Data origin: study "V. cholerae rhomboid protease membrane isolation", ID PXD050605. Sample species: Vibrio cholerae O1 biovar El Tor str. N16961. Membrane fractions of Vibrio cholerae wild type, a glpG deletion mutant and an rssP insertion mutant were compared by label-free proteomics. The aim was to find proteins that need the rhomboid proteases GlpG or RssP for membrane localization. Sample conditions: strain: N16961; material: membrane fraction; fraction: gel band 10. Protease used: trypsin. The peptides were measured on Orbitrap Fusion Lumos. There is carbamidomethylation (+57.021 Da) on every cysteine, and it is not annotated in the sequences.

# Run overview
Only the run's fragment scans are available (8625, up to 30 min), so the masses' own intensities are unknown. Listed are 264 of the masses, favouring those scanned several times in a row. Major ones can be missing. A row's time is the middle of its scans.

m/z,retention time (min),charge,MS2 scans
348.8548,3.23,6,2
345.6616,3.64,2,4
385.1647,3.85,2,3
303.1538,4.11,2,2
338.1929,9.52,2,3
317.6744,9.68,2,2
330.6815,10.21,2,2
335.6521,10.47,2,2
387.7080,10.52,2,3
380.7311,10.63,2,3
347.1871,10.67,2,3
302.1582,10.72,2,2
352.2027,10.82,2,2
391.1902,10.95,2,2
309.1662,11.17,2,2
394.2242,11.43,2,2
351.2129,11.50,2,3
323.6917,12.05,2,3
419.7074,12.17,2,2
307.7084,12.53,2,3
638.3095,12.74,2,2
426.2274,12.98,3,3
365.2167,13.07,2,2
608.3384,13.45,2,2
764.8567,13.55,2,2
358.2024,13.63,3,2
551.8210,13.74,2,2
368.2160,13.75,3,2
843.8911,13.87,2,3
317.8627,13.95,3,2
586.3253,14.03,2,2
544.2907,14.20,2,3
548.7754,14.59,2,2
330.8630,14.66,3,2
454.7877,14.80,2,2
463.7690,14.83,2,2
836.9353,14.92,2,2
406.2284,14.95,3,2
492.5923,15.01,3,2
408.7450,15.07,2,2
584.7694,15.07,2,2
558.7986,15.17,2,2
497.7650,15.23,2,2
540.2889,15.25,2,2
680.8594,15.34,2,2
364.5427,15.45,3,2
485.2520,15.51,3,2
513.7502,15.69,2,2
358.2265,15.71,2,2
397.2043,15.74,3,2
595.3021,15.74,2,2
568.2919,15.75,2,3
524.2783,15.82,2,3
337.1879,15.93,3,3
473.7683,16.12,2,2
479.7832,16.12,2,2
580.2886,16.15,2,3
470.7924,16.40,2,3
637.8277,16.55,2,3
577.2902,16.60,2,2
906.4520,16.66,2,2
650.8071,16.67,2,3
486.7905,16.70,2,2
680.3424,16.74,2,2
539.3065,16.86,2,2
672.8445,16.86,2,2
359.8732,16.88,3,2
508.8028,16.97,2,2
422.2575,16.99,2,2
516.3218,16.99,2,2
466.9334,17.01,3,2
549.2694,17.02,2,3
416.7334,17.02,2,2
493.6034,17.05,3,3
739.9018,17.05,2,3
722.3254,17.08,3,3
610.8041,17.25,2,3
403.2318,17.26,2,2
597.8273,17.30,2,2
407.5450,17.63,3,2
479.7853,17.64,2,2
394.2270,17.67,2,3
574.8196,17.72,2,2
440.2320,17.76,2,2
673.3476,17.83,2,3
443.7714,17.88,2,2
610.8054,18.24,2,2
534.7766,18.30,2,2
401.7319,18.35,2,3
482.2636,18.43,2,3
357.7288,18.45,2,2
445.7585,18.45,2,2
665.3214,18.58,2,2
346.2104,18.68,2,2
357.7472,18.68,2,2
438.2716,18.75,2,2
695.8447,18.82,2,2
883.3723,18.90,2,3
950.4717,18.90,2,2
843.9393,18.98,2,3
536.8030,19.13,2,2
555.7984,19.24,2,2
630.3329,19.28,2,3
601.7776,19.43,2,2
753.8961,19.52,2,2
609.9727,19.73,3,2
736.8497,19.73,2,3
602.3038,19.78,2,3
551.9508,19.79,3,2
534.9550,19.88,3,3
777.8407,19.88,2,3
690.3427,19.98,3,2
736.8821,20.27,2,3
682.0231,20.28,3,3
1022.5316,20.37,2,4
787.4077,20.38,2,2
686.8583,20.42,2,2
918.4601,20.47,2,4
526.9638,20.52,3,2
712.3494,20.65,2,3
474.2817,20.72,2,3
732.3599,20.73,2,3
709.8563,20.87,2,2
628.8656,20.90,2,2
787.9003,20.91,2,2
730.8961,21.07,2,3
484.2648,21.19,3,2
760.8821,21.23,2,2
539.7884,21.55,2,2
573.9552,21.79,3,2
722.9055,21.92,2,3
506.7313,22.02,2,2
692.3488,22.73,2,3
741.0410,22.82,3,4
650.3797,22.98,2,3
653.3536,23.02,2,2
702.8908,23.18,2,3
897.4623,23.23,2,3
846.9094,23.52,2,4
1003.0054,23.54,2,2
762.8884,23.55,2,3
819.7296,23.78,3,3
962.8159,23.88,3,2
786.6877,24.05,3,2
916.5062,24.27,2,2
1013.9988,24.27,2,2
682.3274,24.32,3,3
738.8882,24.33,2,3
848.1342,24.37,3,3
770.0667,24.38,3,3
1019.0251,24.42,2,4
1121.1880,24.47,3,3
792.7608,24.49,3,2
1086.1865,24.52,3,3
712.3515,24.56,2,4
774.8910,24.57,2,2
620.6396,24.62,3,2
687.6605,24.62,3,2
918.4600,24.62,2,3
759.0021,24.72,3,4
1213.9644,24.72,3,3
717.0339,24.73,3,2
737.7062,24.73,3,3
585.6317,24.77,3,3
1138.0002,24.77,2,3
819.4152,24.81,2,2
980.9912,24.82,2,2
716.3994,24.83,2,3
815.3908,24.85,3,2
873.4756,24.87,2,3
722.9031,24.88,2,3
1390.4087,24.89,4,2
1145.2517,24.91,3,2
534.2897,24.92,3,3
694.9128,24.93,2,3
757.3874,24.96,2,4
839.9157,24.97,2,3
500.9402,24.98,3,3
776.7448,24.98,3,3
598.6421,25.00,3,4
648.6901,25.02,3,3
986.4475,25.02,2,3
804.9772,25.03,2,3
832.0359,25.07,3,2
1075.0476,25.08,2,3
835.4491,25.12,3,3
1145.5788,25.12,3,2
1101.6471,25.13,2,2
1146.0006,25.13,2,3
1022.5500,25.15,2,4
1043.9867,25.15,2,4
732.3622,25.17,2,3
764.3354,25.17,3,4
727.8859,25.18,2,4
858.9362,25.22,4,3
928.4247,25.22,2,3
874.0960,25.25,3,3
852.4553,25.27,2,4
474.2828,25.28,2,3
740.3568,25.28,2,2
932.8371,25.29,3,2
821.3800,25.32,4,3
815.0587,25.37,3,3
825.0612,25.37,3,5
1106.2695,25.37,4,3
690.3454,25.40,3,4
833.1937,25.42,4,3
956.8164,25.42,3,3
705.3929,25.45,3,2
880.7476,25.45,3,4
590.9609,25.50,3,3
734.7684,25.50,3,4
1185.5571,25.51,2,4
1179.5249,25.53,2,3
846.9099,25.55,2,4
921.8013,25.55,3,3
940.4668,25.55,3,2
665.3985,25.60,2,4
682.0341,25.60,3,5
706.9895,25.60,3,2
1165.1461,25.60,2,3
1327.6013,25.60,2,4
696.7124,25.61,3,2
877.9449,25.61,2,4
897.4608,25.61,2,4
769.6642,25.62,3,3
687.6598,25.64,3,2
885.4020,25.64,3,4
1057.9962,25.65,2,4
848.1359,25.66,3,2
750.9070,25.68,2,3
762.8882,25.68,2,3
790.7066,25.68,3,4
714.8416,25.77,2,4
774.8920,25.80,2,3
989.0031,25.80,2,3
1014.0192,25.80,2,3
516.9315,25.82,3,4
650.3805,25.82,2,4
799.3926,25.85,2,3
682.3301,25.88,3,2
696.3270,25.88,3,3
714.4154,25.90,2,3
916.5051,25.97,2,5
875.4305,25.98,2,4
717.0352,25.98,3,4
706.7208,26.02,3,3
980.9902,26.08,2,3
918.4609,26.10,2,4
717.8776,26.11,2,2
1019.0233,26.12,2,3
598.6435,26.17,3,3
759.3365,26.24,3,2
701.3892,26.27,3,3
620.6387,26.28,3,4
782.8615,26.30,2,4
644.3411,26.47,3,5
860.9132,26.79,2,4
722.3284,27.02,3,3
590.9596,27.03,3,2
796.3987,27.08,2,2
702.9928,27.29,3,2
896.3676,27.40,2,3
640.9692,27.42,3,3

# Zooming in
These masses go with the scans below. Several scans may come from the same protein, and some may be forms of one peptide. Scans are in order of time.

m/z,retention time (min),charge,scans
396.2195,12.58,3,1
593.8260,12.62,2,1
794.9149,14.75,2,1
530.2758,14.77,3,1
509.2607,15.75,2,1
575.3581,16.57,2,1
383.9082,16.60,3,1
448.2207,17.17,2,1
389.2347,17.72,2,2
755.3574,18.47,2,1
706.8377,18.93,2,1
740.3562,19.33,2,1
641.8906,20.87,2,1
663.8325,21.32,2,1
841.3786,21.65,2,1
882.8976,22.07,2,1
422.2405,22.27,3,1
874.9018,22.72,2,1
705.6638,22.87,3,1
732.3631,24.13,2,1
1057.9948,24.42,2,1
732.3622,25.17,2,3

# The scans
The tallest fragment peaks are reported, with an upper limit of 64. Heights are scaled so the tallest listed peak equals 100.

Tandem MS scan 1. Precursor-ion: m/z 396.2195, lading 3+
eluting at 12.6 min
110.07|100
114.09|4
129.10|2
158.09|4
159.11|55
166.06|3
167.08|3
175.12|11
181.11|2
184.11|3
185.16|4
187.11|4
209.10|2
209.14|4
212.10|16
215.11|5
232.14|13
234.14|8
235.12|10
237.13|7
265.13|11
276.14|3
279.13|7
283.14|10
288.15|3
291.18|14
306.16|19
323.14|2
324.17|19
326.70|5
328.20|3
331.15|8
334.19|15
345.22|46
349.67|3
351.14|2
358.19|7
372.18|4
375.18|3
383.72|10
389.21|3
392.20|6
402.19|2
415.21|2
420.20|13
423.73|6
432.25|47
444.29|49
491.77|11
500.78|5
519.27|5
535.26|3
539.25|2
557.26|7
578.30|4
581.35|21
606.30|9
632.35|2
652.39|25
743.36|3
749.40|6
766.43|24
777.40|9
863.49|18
Peptide candidates:
  SVHPNAHVIGR [very strong]
Matched peaks: 175.12: y1, 232.14: y2, 345.22: y3, 444.29: y4, 581.35: y5, 291.18: y5++, 652.39: y6, 326.70: y6++, 766.43: y7, 383.72: y7++, 863.49: y8, 432.25: y8++, 500.78: y9++, 334.19: y9+++, 187.11: b2, 324.17: b3, 535.26: b5, 606.30: b6, 743.36: b7, 372.18: b7++, 158.09: y1-NH3, 215.11: y2-NH3, 328.20: y3-NH3, 749.40: y7-NH3, 423.73: y8-NH3++, 306.16: b3-H2O, 159.11: a2, 578.30: a6, 181.11: AH-CO internal, 184.11: PN-CO internal, 209.10: AH internal, 209.14: VH-CO internal, 212.10: PN internal, 235.12: HP internal, 237.13: VH internal, 283.14: PNA internal, 323.14: NAH internal, 420.20: HPNA internal, 519.27: PNAHV internal, 632.35: PNAHVI internal, 110.07: imm. H

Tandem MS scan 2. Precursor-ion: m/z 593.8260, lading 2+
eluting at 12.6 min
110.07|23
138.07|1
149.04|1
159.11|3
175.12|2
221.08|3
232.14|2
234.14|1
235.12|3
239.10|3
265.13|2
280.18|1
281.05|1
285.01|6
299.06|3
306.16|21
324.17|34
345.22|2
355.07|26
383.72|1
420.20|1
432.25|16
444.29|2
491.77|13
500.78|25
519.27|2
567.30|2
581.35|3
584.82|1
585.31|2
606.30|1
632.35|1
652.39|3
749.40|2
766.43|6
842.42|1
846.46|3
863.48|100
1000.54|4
The same neutral mass as scan 1, in a different charge state and at about the same time. The peaks in common include that scan's y4, y5, y6, y7, y7++, y8, y8++ and y9++.
Peptide candidates:
  SVHPNAHVIGR [very strong]
Matched peaks: 175.12: y1, 232.14: y2, 345.22: y3, 444.29: y4, 581.35: y5, 652.39: y6, 766.43: y7, 383.72: y7++, 863.48: y8, 432.25: y8++, 1000.54: y9, 500.78: y9++, 324.17: b3, 606.30: b6, 842.42: b8, 749.40: y7-NH3, 846.46: y8-NH3, 306.16: b3-H2O, 159.11: a2, 584.82: precursor-H2O++, 585.31: precursor-NH3++, 235.12: HP internal, 420.20: HPNA internal, 519.27: PNAHV internal, 632.35: PNAHVI internal, 110.07: imm. H

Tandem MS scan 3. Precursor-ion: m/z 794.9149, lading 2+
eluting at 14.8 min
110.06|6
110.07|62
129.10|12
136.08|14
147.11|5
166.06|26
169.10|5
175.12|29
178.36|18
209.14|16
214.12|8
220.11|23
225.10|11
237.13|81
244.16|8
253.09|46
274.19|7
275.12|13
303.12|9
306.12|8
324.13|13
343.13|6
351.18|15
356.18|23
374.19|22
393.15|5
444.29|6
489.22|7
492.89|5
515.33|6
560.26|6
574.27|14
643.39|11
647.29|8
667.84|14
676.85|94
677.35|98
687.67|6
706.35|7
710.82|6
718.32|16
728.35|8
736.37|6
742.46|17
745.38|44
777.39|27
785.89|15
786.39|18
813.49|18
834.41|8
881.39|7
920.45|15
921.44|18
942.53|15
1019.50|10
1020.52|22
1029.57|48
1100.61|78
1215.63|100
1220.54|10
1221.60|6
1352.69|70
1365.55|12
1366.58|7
Peptide candidates:
  VHHDASEAVQAAVVR [very strong]
Matched peaks: 175.12: y1, 274.19: y2, 444.29: y4, 515.33: y5, 643.39: y6, 742.46: y7, 813.49: y8, 942.53: y9, 1029.57: y10, 1100.61: y11, 1215.63: y12, 1352.69: y13, 676.85: y13++, 745.38: y14++, 237.13: b2, 374.19: b3, 489.22: b4, 560.26: b5, 647.29: b6, 667.84: y13-H2O++, 736.37: y14-H2O++, 356.18: b3-H2O, 209.14: a2, 786.39: precursor-NH3++, 225.10: HD-CO internal, 253.09: HD internal, 275.12: HH internal, 324.13: HDA internal, 110.07: imm. H, 677.35: y13++ isotope

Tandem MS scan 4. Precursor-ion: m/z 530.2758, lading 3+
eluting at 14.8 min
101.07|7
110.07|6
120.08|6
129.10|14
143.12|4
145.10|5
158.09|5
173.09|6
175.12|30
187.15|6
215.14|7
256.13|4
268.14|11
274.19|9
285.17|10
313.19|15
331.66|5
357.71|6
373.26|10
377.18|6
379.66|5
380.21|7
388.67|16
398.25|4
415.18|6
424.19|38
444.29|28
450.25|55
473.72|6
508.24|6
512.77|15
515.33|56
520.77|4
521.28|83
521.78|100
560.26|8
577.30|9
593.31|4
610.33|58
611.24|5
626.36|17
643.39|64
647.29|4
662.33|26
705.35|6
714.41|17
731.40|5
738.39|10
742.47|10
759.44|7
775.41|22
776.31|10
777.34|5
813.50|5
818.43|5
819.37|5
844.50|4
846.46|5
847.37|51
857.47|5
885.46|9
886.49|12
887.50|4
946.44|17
The same neutral mass as scan 3, at another charge and at about the same time. Recurring here: scan 3's b5, b6, y1, y2, y4, y5, y6 and y8.
Peptide candidates:
  VHHDASEAVQAAVVR [very strong]
Matched peaks: 175.12: y1, 274.19: y2, 373.26: y3, 444.29: y4, 515.33: y5, 643.39: y6, 813.50: y8, 560.26: b5, 647.29: b6, 388.67: b7++, 847.37: b8, 424.19: b8++, 946.44: b9, 473.72: b9++, 158.09: y1-NH3, 626.36: y6-NH3, 379.66: b7-H2O++, 415.18: b8-H2O++, 819.37: a8, 101.07: imm. Q, 110.07: imm. H
Another precursor seems to contribute: QRLPDQFR (2+, m/z 530.29): 285.17: b2, 398.25: b3, 450.25: y3, 610.33: b5, 662.33: y5, 738.39: b6, 775.41: y6, 885.46: b7

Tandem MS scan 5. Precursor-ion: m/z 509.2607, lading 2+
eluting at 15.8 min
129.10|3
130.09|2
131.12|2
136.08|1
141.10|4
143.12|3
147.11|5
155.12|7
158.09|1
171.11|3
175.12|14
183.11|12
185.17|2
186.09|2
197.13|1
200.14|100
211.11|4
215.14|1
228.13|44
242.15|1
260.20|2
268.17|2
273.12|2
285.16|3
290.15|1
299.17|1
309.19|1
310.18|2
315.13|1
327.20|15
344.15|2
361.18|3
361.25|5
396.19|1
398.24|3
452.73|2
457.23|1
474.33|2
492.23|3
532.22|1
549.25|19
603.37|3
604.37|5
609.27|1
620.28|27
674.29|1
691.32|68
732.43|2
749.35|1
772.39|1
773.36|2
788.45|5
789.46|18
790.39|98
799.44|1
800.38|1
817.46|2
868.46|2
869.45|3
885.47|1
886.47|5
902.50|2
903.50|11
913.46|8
Peptide candidates:
  NIVAAGMADR [very strong]
Matched peaks: 175.12: y1, 290.15: y2, 361.18: y3, 492.23: y4, 549.25: y5, 620.28: y6, 691.32: y7, 790.39: y8, 228.13: b2, 327.20: b3, 398.24: b4, 158.09: y1-NH3, 273.12: y2-NH3, 532.22: y5-NH3, 674.29: y7-NH3, 773.36: y8-NH3, 885.47: y9-H2O, 211.11: b2-NH3, 309.19: b3-H2O, 310.18: b3-NH3, 200.14: a2, 143.12: VA-CO internal, 171.11: VA internal, 242.15: VAA internal, 299.17: VAAG internal
Another precursor seems to contribute: LNGQEITIK (2+, m/z 508.29): 147.11: y1, 260.20: y2, 285.16: b3, 361.25: y3, 474.33: y4, 603.37: y5, 788.45: y7, 902.50: y8

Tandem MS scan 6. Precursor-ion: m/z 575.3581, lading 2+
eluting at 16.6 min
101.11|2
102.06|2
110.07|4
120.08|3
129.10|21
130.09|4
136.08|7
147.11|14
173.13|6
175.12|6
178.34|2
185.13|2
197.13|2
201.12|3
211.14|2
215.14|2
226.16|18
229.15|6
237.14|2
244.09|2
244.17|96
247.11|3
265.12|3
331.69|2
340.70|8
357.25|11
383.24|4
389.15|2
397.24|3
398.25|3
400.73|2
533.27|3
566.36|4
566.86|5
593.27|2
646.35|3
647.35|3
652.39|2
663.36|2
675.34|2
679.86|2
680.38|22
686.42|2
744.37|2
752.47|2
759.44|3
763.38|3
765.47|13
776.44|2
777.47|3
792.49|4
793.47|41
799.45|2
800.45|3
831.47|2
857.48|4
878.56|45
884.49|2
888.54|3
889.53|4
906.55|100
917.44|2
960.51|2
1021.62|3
Peptide candidates:
  QLRPNAILPK [very strong]
Matched peaks: 147.11: y1, 244.17: y2, 357.25: y3, 752.47: y7, 398.25: b3, 680.38: b6, 340.70: b6++, 793.47: b7, 397.24: b7++, 906.55: b8, 129.10: y1-H2O, 130.09: y1-NH3, 226.16: y2-H2O, 663.36: b6-NH3, 331.69: b6-H2O++, 776.44: b7-NH3, 888.54: b8-H2O, 889.53: b8-NH3, 652.39: a6, 765.47: a7, 878.56: a8, 566.36: precursor-H2O++, 185.13: AI internal, 211.14: LP internal, 101.11: imm. K, 566.86: precursor-H2O++ isotope

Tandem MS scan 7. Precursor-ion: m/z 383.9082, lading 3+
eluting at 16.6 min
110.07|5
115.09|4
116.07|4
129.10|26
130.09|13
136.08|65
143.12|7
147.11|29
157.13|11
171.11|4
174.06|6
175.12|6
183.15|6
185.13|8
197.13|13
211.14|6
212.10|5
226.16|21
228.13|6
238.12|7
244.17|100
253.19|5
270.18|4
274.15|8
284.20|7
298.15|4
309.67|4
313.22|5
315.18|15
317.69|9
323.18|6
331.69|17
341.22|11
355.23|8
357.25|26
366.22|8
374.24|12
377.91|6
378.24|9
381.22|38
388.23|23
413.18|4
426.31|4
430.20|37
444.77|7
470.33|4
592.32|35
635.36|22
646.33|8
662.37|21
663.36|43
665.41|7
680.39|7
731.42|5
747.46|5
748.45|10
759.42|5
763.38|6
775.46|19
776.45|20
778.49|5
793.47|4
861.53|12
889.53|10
The same neutral mass as scan 6, in a different charge state and at about the same time. Shared peaks include scan 6's b6, b7, y1, y2 and y3.
Peptide candidates:
  QLRPNAILPK [strong]
Matched peaks: 147.11: y1, 244.17: y2, 357.25: y3, 470.33: y4, 341.22: y9+++, 680.39: b6, 793.47: b7, 129.10: y1-H2O, 130.09: y1-NH3, 226.16: y2-H2O, 381.22: b3-NH3, 592.32: b5-NH3, 662.37: b6-H2O, 663.36: b6-NH3, 331.69: b6-H2O++, 775.46: b7-H2O, 776.45: b7-NH3, 388.23: b7-H2O++, 889.53: b8-NH3, 444.77: b8-H2O++, 377.91: precursor-H2O+++, 157.13: AI-CO internal, 183.15: LP-CO internal, 185.13: AI internal, 211.14: LP internal, 212.10: PN internal

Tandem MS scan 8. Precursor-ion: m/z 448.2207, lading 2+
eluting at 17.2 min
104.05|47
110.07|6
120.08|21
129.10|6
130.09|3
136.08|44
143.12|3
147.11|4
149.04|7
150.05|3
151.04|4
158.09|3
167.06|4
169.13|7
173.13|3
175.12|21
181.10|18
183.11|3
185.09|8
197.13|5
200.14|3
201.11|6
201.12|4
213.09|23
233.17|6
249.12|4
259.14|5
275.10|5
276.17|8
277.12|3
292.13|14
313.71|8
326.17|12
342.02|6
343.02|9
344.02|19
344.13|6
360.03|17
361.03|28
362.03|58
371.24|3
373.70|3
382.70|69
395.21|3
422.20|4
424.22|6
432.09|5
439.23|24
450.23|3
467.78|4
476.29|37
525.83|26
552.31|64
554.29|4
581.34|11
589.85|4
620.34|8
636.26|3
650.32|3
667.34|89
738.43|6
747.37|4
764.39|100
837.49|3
Peptide candidates:
  MPDLYTR [very strong]
Matched peaks: 175.12: y1, 276.17: y2, 439.23: y3, 552.31: y4, 667.34: y5, 764.39: y6, 382.70: y6++, 344.13: b3, 158.09: y1-NH3, 259.14: y2-NH3, 422.20: y3-NH3, 650.32: y5-NH3, 747.37: y6-NH3, 373.70: y6-H2O++, 201.11: a2, 185.09: PD-CO internal, 213.09: PD internal, 326.17: PDL internal, 104.05: imm. M, 136.08: imm. Y

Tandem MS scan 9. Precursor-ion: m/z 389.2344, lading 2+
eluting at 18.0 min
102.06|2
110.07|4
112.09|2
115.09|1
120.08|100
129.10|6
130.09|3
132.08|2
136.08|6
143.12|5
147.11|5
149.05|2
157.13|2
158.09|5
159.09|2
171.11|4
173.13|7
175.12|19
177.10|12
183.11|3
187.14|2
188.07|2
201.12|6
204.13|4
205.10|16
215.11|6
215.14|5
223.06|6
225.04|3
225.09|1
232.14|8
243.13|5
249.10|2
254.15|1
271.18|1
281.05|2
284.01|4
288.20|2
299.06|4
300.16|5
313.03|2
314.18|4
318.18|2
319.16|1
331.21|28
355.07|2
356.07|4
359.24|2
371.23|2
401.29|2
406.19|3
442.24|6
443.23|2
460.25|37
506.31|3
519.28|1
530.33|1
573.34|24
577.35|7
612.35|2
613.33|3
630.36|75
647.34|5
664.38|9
Peptide candidates:
  LSAFLAR [strong]
Matched peaks: 175.12: y1, 359.24: y3, 506.31: y4, 577.35: y5, 664.38: y6, 201.12: b2, 158.09: y1-NH3, 183.11: b2-H2O, 254.15: b3-H2O, 173.13: a2, 112.09: imm. R-NH3, 120.08: imm. F
Another precursor seems to contribute: FGLEVGR (2+, m/z 389.22): 205.10: b2, 232.14: y2, 318.18: b3, 331.21: y3, 460.25: y4, 573.34: y5, 630.36: y6

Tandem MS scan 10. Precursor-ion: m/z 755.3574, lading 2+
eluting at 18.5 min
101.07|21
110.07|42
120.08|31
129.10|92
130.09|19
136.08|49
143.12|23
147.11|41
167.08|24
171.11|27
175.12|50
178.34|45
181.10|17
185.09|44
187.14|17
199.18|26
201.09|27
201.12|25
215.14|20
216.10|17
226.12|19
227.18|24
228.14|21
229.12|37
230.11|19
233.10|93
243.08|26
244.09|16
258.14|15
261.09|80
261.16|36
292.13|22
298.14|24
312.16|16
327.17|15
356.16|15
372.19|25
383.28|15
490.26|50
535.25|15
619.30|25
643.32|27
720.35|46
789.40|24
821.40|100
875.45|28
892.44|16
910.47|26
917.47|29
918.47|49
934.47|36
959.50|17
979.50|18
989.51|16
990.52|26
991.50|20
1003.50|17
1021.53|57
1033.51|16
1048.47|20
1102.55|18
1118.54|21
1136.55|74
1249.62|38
Peptide candidates:
  EMIDSLTTETQNK [very strong]
Matched peaks: 147.11: y1, 261.16: y2, 490.26: y4, 619.30: y5, 720.35: y6, 821.40: y7, 934.47: y8, 1021.53: y9, 1136.55: y10, 1249.62: y11, 261.09: b2, 129.10: y1-H2O, 130.09: y1-NH3, 372.19: y3-NH3, 917.47: y8-NH3, 1003.50: y9-H2O, 1118.54: y10-H2O, 243.08: b2-H2O, 356.16: b3-H2O, 233.10: a2, 187.14: LT-CO internal, 201.12: SL internal, 215.14: LT internal, 229.12: ID internal, 230.11: TQ internal, 101.07: imm. Q

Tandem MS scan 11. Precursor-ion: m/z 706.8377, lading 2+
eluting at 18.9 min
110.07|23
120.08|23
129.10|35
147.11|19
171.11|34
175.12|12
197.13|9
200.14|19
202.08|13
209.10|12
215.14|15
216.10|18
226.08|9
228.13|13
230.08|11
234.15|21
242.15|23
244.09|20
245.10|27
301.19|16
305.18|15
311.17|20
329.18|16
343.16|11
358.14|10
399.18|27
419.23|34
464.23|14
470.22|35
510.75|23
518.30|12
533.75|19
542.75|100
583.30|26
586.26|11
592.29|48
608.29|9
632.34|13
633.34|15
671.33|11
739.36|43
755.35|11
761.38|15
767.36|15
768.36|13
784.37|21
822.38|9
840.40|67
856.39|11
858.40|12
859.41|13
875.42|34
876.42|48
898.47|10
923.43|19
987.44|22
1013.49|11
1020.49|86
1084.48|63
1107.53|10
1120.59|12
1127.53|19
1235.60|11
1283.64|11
Peptide candidates:
  IGASPM(ox)TFGAAMSR [very strong]
Matched peaks: 175.12: y1, 464.23: y4, 592.29: y6, 739.36: y7, 840.40: y8, 987.44: y9, 1084.48: y10, 542.75: y10++, 586.26: y11++, 171.11: b2, 242.15: b3, 329.18: b4, 1020.49: b11, 510.75: y10-CH4SO++, 533.75: y10-H2O++, 1107.53: y11-CH4SO, 311.17: b4-H2O, 301.19: a4, 216.10: GAS internal, 245.10: PM(ox) internal, 120.08: imm. F
Another precursor seems to contribute: FNHAISNLDNINENVNASK (3+, m/z 705.35): 147.11: y1, 234.15: y2, 305.18: y3, 399.18: b3, 419.23: y4, 470.22: b4, 518.30: y5, 583.30: b5, 632.34: y6, 761.38: y7, 784.37: b7, 875.42: y8

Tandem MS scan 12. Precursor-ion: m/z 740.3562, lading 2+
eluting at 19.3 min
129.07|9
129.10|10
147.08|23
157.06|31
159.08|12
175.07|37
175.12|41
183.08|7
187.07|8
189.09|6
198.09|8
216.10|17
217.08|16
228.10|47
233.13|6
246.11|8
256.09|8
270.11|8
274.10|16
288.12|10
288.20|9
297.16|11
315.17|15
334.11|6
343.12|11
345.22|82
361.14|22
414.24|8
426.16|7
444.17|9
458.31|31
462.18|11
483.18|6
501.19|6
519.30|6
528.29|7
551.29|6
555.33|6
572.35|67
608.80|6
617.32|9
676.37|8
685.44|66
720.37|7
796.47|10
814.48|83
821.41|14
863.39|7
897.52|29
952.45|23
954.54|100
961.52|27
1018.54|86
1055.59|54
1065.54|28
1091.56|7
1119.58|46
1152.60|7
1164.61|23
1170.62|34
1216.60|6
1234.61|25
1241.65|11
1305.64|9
Peptide candidates:
  SSADTGM(ox)ELNIGIR [very strong]
Matched peaks: 175.12: y1, 288.20: y2, 345.22: y3, 458.31: y4, 572.35: y5, 685.44: y6, 814.48: y7, 961.52: y8, 1018.54: y9, 1119.58: y10, 1234.61: y11, 1305.64: y12, 175.07: b2, 246.11: b3, 361.14: b4, 462.18: b5, 555.33: y5-NH3, 796.47: y7-H2O, 897.52: y8-CH4SO, 954.54: y9-CH4SO, 1055.59: y10-CH4SO, 551.29: y10-H2O++, 1170.62: y11-CH4SO, 1216.60: y11-H2O, 608.80: y11-H2O++, 1241.65: y12-CH4SO, 157.06: b2-H2O, 228.10: b3-H2O, 343.12: b4-H2O, 444.17: b5-H2O, 501.19: b6-H2O, 147.08: a2, 159.08: SA internal, 187.07: AD internal, 189.09: DT-CO internal, 217.08: DT internal, 256.09: SAD-H2O internal, 270.11: ADT-H2O internal, 274.10: SAD internal, 288.12: ADT internal, 334.11: GM(ox)E internal
Another precursor seems to contribute: NTVVIMTSNLGSSR (2+, m/z 739.89): 216.10: b2, 315.17: b3, 414.24: b4, 720.37: y7, 821.41: y8, 952.45: y9, 1065.54: y10, 1164.61: y11

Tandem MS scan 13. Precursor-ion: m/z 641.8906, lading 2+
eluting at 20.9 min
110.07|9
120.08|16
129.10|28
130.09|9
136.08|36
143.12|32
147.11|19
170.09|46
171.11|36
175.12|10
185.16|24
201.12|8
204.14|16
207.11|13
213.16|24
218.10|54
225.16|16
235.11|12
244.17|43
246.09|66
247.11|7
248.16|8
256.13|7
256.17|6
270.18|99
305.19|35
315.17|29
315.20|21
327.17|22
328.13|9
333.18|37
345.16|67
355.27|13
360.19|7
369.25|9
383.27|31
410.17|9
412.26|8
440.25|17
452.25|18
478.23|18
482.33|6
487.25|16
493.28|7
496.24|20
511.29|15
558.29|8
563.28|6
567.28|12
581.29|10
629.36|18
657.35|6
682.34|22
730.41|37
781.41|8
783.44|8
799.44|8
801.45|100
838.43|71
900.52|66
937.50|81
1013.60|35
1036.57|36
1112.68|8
Peptide candidates:
  GIVLVATSNIAPK [very strong]
Matched peaks: 147.11: y1, 244.17: y2, 315.20: y3, 629.36: y6, 730.41: y7, 801.45: y8, 900.52: y9, 1013.60: y10, 1112.68: y11, 171.11: b2, 270.18: b3, 383.27: b4, 482.33: b5, 129.10: y1-H2O, 130.09: y1-NH3, 783.44: y8-H2O, 143.12: a2, 355.27: a4
Another precursor seems to contribute: NMVVGVTEGFTK (2+, m/z 641.33): 246.09: b2, 248.16: y2, 345.16: b3, 452.25: y4, 581.29: y5, 682.34: y6, 781.41: y7, 838.43: y8, 937.50: y9, 1036.57: y10

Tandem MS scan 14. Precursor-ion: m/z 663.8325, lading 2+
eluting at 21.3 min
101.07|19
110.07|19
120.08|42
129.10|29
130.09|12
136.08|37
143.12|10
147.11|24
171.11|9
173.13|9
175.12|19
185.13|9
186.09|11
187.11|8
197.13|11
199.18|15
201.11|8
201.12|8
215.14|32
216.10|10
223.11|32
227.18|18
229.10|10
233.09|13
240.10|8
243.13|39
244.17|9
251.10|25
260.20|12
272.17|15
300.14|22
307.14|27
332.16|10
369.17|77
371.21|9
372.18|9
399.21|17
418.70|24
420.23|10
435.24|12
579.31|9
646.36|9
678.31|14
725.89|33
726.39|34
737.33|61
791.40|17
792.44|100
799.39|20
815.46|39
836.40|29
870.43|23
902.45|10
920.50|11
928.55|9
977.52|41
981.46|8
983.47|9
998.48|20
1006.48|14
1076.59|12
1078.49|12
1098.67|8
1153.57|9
Peptide candidates:
  VTQQAGYAFWR [very strong]
Matched peaks: 175.12: y1, 579.31: y4, 799.39: y6, 870.43: y7, 998.48: y8, 201.12: b2, 981.46: y8-NH3, 173.13: a2, 101.07: imm. Q, 120.08: imm. F, 136.08: imm. Y

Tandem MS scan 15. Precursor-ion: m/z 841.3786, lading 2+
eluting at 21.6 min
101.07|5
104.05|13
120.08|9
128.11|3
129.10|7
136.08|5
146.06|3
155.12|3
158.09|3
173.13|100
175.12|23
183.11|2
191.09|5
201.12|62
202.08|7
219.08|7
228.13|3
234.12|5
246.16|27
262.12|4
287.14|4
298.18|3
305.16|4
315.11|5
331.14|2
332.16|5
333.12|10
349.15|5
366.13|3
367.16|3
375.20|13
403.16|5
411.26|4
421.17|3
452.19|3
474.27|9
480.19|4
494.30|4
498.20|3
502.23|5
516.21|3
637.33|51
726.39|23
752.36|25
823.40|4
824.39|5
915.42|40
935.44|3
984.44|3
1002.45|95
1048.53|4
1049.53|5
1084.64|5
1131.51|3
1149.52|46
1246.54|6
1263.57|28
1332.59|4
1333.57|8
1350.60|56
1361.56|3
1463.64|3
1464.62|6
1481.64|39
Peptide candidates:
  TVMSNFSYDYVEAR [very strong]
Matched peaks: 175.12: y1, 246.16: y2, 375.20: y3, 474.27: y4, 637.33: y5, 752.36: y6, 915.42: y7, 1002.45: y8, 1149.52: y9, 1263.57: y10, 1350.60: y11, 1481.64: y12, 201.12: b2, 332.16: b3, 158.09: y1-NH3, 984.44: y8-H2O, 1131.51: y9-H2O, 1246.54: y10-NH3, 1332.59: y11-H2O, 1333.57: y11-NH3, 1463.64: y12-H2O, 1464.62: y12-NH3, 183.11: b2-H2O, 516.21: b5-NH3, 173.13: a2, 191.09: MS-CO internal, 202.08: SN internal, 219.08: MS internal, 234.12: NF-CO internal, 262.12: NF internal, 315.11: MSN-H2O internal, 331.14: SNF-H2O internal, 333.12: MSN internal, 349.15: SNF internal, 366.13: SYD internal, 480.19: MSNF internal, 104.05: imm. M, 120.08: imm. F, 136.08: imm. Y

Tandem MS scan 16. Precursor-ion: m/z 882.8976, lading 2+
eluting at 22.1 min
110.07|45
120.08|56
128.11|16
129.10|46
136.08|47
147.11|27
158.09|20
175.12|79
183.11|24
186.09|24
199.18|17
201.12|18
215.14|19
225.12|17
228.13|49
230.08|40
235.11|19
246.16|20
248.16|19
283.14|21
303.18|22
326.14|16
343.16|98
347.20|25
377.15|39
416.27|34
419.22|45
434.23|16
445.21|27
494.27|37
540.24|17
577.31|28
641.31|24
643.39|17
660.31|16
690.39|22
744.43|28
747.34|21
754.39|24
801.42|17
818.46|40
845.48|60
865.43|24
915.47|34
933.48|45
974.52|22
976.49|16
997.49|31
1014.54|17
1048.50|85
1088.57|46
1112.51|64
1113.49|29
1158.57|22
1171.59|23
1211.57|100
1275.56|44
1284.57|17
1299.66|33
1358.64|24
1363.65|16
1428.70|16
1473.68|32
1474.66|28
Peptide candidates:
  INDFYDDQLM(ox)FTAR [very strong]
Matched peaks: 175.12: y1, 246.16: y2, 347.20: y3, 494.27: y4, 641.31: y5, 754.39: y6, 997.49: y8, 1112.51: y9, 1275.56: y10, 228.13: b2, 343.16: b3, 158.09: y1-NH3, 577.31: y5-CH4SO, 690.39: y6-CH4SO, 865.43: y7-NH3, 933.48: y8-CH4SO, 1048.50: y9-CH4SO, 1211.57: y10-CH4SO, 1358.64: y11-CH4SO, 326.14: b3-NH3, 377.15: NDF internal, 120.08: imm. F, 136.08: imm. Y

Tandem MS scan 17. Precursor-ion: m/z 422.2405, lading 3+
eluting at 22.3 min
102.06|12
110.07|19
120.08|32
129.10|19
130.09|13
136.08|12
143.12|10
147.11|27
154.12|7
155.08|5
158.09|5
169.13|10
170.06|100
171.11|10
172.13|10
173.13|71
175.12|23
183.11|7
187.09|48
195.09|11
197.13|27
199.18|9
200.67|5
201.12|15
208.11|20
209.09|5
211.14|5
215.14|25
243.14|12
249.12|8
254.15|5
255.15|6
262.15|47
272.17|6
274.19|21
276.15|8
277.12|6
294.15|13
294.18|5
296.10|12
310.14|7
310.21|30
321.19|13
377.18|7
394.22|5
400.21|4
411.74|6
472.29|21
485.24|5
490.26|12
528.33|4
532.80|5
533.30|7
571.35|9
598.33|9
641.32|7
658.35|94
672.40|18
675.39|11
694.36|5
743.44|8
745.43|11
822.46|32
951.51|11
Peptide candidates:
  SLLEFFRPQK [very strong]
Matched peaks: 147.11: y1, 528.33: y4, 675.39: y5, 822.46: y6, 411.74: y6++, 951.51: y7, 532.80: y8++, 201.12: b2, 129.10: y1-H2O, 130.09: y1-NH3, 183.11: b2-H2O, 173.13: a2, 102.06: imm. E, 120.08: imm. F, 533.30: y8++ isotope

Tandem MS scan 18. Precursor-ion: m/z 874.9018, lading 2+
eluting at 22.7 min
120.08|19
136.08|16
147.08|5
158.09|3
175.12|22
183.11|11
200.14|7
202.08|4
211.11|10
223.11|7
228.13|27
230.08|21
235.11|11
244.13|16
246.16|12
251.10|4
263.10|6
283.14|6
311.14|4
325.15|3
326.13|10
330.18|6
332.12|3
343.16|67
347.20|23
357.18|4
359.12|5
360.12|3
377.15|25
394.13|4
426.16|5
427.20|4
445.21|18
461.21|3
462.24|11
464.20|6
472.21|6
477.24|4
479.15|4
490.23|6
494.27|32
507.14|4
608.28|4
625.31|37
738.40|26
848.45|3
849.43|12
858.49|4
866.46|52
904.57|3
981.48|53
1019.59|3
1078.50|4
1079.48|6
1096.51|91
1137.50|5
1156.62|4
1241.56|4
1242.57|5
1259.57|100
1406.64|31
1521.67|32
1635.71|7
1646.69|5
Relative to scan 16, the neutral mass is about 15.99 Da lighter. The peaks in common include scan 16's b2, b3, y1, y2, y3 and y4. Shifted by that mass: that scan's y5 to 625.31, y6 to 738.40, y8 to 981.48, y9 to 1096.51, y10 to 1259.57.
Peptide candidates:
  INDFYDDQLMFTAR [very strong]
Matched peaks: 175.12: y1, 246.16: y2, 347.20: y3, 494.27: y4, 625.31: y5, 738.40: y6, 866.46: y7, 981.48: y8, 1096.51: y9, 1259.57: y10, 1406.64: y11, 1521.67: y12, 1635.71: y13, 228.13: b2, 343.16: b3, 490.23: b4, 158.09: y1-NH3, 330.18: y3-NH3, 477.24: y4-NH3, 848.45: y7-H2O, 849.43: y7-NH3, 1078.50: y9-H2O, 1079.48: y9-NH3, 1241.56: y10-H2O, 211.11: b2-NH3, 325.15: b3-H2O, 326.13: b3-NH3, 200.14: a2, 462.24: a4, 202.08: ND-CO internal, 230.08: ND internal, 235.11: DF-CO internal, 263.10: DF internal, 283.14: FY-CO internal, 311.14: FY internal, 357.18: DQL internal, 377.15: NDF internal, 394.13: YDD internal, 426.16: DFY internal, 472.21: DDQL internal, 120.08: imm. F, 136.08: imm. Y, 1242.57: y10-H2O isotope

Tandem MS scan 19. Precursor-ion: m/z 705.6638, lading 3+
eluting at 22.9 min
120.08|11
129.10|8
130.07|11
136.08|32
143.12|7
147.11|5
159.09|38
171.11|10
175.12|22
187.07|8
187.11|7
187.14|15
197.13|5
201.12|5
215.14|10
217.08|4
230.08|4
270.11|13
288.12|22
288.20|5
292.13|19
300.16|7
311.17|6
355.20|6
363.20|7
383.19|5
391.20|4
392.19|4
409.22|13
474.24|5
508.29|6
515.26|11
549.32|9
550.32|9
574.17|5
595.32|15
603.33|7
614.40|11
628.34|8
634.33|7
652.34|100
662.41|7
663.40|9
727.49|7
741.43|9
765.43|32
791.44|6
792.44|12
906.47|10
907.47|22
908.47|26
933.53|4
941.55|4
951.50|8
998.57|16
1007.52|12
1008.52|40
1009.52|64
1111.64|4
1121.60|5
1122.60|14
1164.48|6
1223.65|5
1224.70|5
Peptide candidates:
  AGYVSIDNNDDWLGSVYAR [very strong]
Matched peaks: 175.12: y1, 409.22: y3, 508.29: y4, 595.32: y5, 652.34: y6, 765.43: y7, 951.50: y8, 292.13: b3, 391.20: b4, 1164.48: b11, 392.19: y3-NH3, 634.33: y6-H2O, 363.20: a4, 136.08: imm. Y, 159.09: imm. W
Another precursor seems to contribute: ADTLTDEINFLR (2+, m/z 704.36): 187.07: b2, 288.12: b3, 288.20: y2, 549.32: y4, 791.44: y6, 906.47: y7

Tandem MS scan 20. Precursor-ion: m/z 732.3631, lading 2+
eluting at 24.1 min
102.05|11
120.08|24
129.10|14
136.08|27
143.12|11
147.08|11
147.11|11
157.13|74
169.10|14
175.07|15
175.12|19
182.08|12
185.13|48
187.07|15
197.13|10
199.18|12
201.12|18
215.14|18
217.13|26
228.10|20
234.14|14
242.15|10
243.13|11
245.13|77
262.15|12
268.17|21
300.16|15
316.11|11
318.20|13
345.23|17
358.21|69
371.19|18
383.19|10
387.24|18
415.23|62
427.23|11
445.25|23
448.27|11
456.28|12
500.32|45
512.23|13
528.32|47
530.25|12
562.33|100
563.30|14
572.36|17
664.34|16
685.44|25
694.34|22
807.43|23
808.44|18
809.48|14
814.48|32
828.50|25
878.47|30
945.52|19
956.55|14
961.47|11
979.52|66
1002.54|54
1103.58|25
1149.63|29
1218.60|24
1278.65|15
Against scan 12, the neutral mass is about 15.99 Da lighter. The peaks in common include that scan's b2, y1, y3, y5, y6 and y7. Shifted by that mass: scan 12's y8 to 945.52, y9 to 1002.54, y10 to 1103.58, y11 to 1218.60.
Peptide candidates:
  SSADTGMELNIGIR [very strong]
Matched peaks: 175.12: y1, 345.23: y3, 572.36: y5, 685.44: y6, 814.48: y7, 945.52: y8, 1002.54: y9, 1103.58: y10, 1218.60: y11, 175.07: b2, 228.10: b3-H2O, 147.08: a2, 102.05: imm. E

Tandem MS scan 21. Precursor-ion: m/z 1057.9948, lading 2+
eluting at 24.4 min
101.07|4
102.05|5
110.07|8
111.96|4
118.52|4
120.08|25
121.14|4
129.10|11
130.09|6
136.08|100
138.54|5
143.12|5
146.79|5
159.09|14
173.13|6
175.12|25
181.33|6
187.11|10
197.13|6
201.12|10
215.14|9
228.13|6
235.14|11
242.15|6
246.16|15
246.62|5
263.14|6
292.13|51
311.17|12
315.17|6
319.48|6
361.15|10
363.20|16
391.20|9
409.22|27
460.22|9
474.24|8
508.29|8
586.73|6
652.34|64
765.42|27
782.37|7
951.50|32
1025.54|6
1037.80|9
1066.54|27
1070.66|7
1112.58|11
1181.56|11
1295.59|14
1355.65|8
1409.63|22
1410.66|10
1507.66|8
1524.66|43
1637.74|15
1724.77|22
Same neutral mass as scan 19, in a different charge state, but 2 min later. Shared peaks include that scan's b3, b4, y1, y3, y4, y6, y7 and y8.
Peptide candidates:
  AGYVSIDNNDDWLGSVYAR [very strong]
Matched peaks: 175.12: y1, 246.16: y2, 409.22: y3, 508.29: y4, 652.34: y6, 765.42: y7, 951.50: y8, 1066.54: y9, 1181.56: y10, 1295.59: y11, 1409.63: y12, 1524.66: y13, 1637.74: y14, 1724.77: y15, 292.13: b3, 391.20: b4, 1507.66: y13-NH3, 460.22: b5-H2O, 101.07: a2, 363.20: a4, 173.13: SI-CO internal, 187.11: VS internal, 201.12: SI internal, 235.14: YV-CO internal, 263.14: YV internal, 136.08: imm. Y, 159.09: imm. W

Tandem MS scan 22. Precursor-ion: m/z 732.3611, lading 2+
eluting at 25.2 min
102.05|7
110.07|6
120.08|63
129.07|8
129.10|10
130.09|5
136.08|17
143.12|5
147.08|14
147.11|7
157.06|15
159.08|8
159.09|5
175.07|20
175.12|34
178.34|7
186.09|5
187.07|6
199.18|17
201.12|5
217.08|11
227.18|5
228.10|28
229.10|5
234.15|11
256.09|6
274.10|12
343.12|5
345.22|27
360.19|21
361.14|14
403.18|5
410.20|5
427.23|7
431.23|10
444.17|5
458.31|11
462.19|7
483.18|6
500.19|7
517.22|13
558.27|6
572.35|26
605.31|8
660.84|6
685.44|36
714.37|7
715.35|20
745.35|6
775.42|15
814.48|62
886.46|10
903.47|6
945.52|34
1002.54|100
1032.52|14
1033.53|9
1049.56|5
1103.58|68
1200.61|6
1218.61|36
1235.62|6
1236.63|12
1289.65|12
The same precursor as scan 20. Recurring here: scan 20's y3, y5, y6, y7, y8, y9, y10 and y11.
Peptide candidates:
  SSADTGMELNIGIR [very strong]
Matched peaks: 175.12: y1, 345.22: y3, 458.31: y4, 572.35: y5, 685.44: y6, 814.48: y7, 945.52: y8, 1002.54: y9, 1103.58: y10, 1218.61: y11, 1289.65: y12, 175.07: b2, 361.14: b4, 462.19: b5, 1200.61: y11-H2O, 157.06: b2-H2O, 228.10: b3-H2O, 343.12: b4-H2O, 444.17: b5-H2O, 147.08: a2, 159.08: SA internal, 187.07: AD internal, 217.08: DT internal, 256.09: SAD-H2O internal, 274.10: SAD internal, 102.05: imm. E

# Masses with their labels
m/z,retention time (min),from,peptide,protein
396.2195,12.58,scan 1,SVHPNAHVIGR,Outer membrane protein beta-barrel domain-containing protein (Q9KSV2)
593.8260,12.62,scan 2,SVHPNAHVIGR,Outer membrane protein beta-barrel domain-containing protein (Q9KSV2)
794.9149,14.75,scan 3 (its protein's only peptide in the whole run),VHHDASEAVQAAVVR,DNA-binding protein inhibitor Id-2-related protein (Q9KRE6) (rests on one peptide)
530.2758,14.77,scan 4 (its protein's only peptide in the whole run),VHHDASEAVQAAVVR,DNA-binding protein inhibitor Id-2-related protein (Q9KRE6) (rests on one peptide)
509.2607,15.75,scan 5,NIVAAGMADR,metK
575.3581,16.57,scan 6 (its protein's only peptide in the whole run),QLRPNAILPK,rpmI (rests on one peptide)
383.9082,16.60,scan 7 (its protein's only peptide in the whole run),QLRPNAILPK,rpmI (rests on one peptide)
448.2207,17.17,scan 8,MPDLYTR,Na+/H+ antiporter subunit G (Q9KN14)
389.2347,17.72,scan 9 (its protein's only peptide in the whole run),LSAFLAR,mobA (rests on one peptide)
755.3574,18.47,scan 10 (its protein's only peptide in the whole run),EMIDSLTTETQNK,Methyl-accepting chemotaxis protein (Q9KMQ2) (rests on one peptide)
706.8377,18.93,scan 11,IGASPM(ox)TFGAAMSR,Outer membrane protein beta-barrel domain-containing protein (Q9KSV2)
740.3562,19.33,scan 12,SSADTGM(ox)ELNIGIR,Outer membrane protein beta-barrel domain-containing protein (Q9KSV2)
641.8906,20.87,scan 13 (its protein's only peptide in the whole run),GIVLVATSNIAPK,zapE (rests on one peptide)
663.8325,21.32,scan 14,VTQQAGYAFWR,Na+/H+ antiporter subunit G (Q9KN14)
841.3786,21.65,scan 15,TVMSNFSYDYVEAR,Outer membrane protein beta-barrel domain-containing protein (Q9KSV2)
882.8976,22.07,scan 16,INDFYDDQLM(ox)FTAR,Outer membrane protein beta-barrel domain-containing protein (Q9KSV2)
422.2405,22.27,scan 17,SLLEFFRPQK,minE
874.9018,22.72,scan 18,INDFYDDQLMFTAR,Outer membrane protein beta-barrel domain-containing protein (Q9KSV2)
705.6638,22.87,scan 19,AGYVSIDNNDDWLGSVYAR,Outer membrane protein beta-barrel domain-containing protein (Q9KSV2)
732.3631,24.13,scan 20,SSADTGMELNIGIR,Outer membrane protein beta-barrel domain-containing protein (Q9KSV2)
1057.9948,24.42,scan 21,AGYVSIDNNDDWLGSVYAR,Outer membrane protein beta-barrel domain-containing protein (Q9KSV2)
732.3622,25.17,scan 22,SSADTGMELNIGIR,Outer membrane protein beta-barrel domain-containing protein (Q9KSV2)

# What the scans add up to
- Scans 1, 2, 11, 12, 15, 16, 18, 19, 20, 21 and 22: 6 peptides of Outer membrane protein beta-barrel domain-containing protein (VC_1154, Q9KSV2). These scans cover residues 27-65, 107-120, 133-151 and 166-179 of its 182 residues.
- Scans 8 and 14: 2 peptides of Na+/H+ antiporter subunit G (VC_A0152, Q9KN14). These scans cover residues 26-32 and 85-95 of its 107 residues.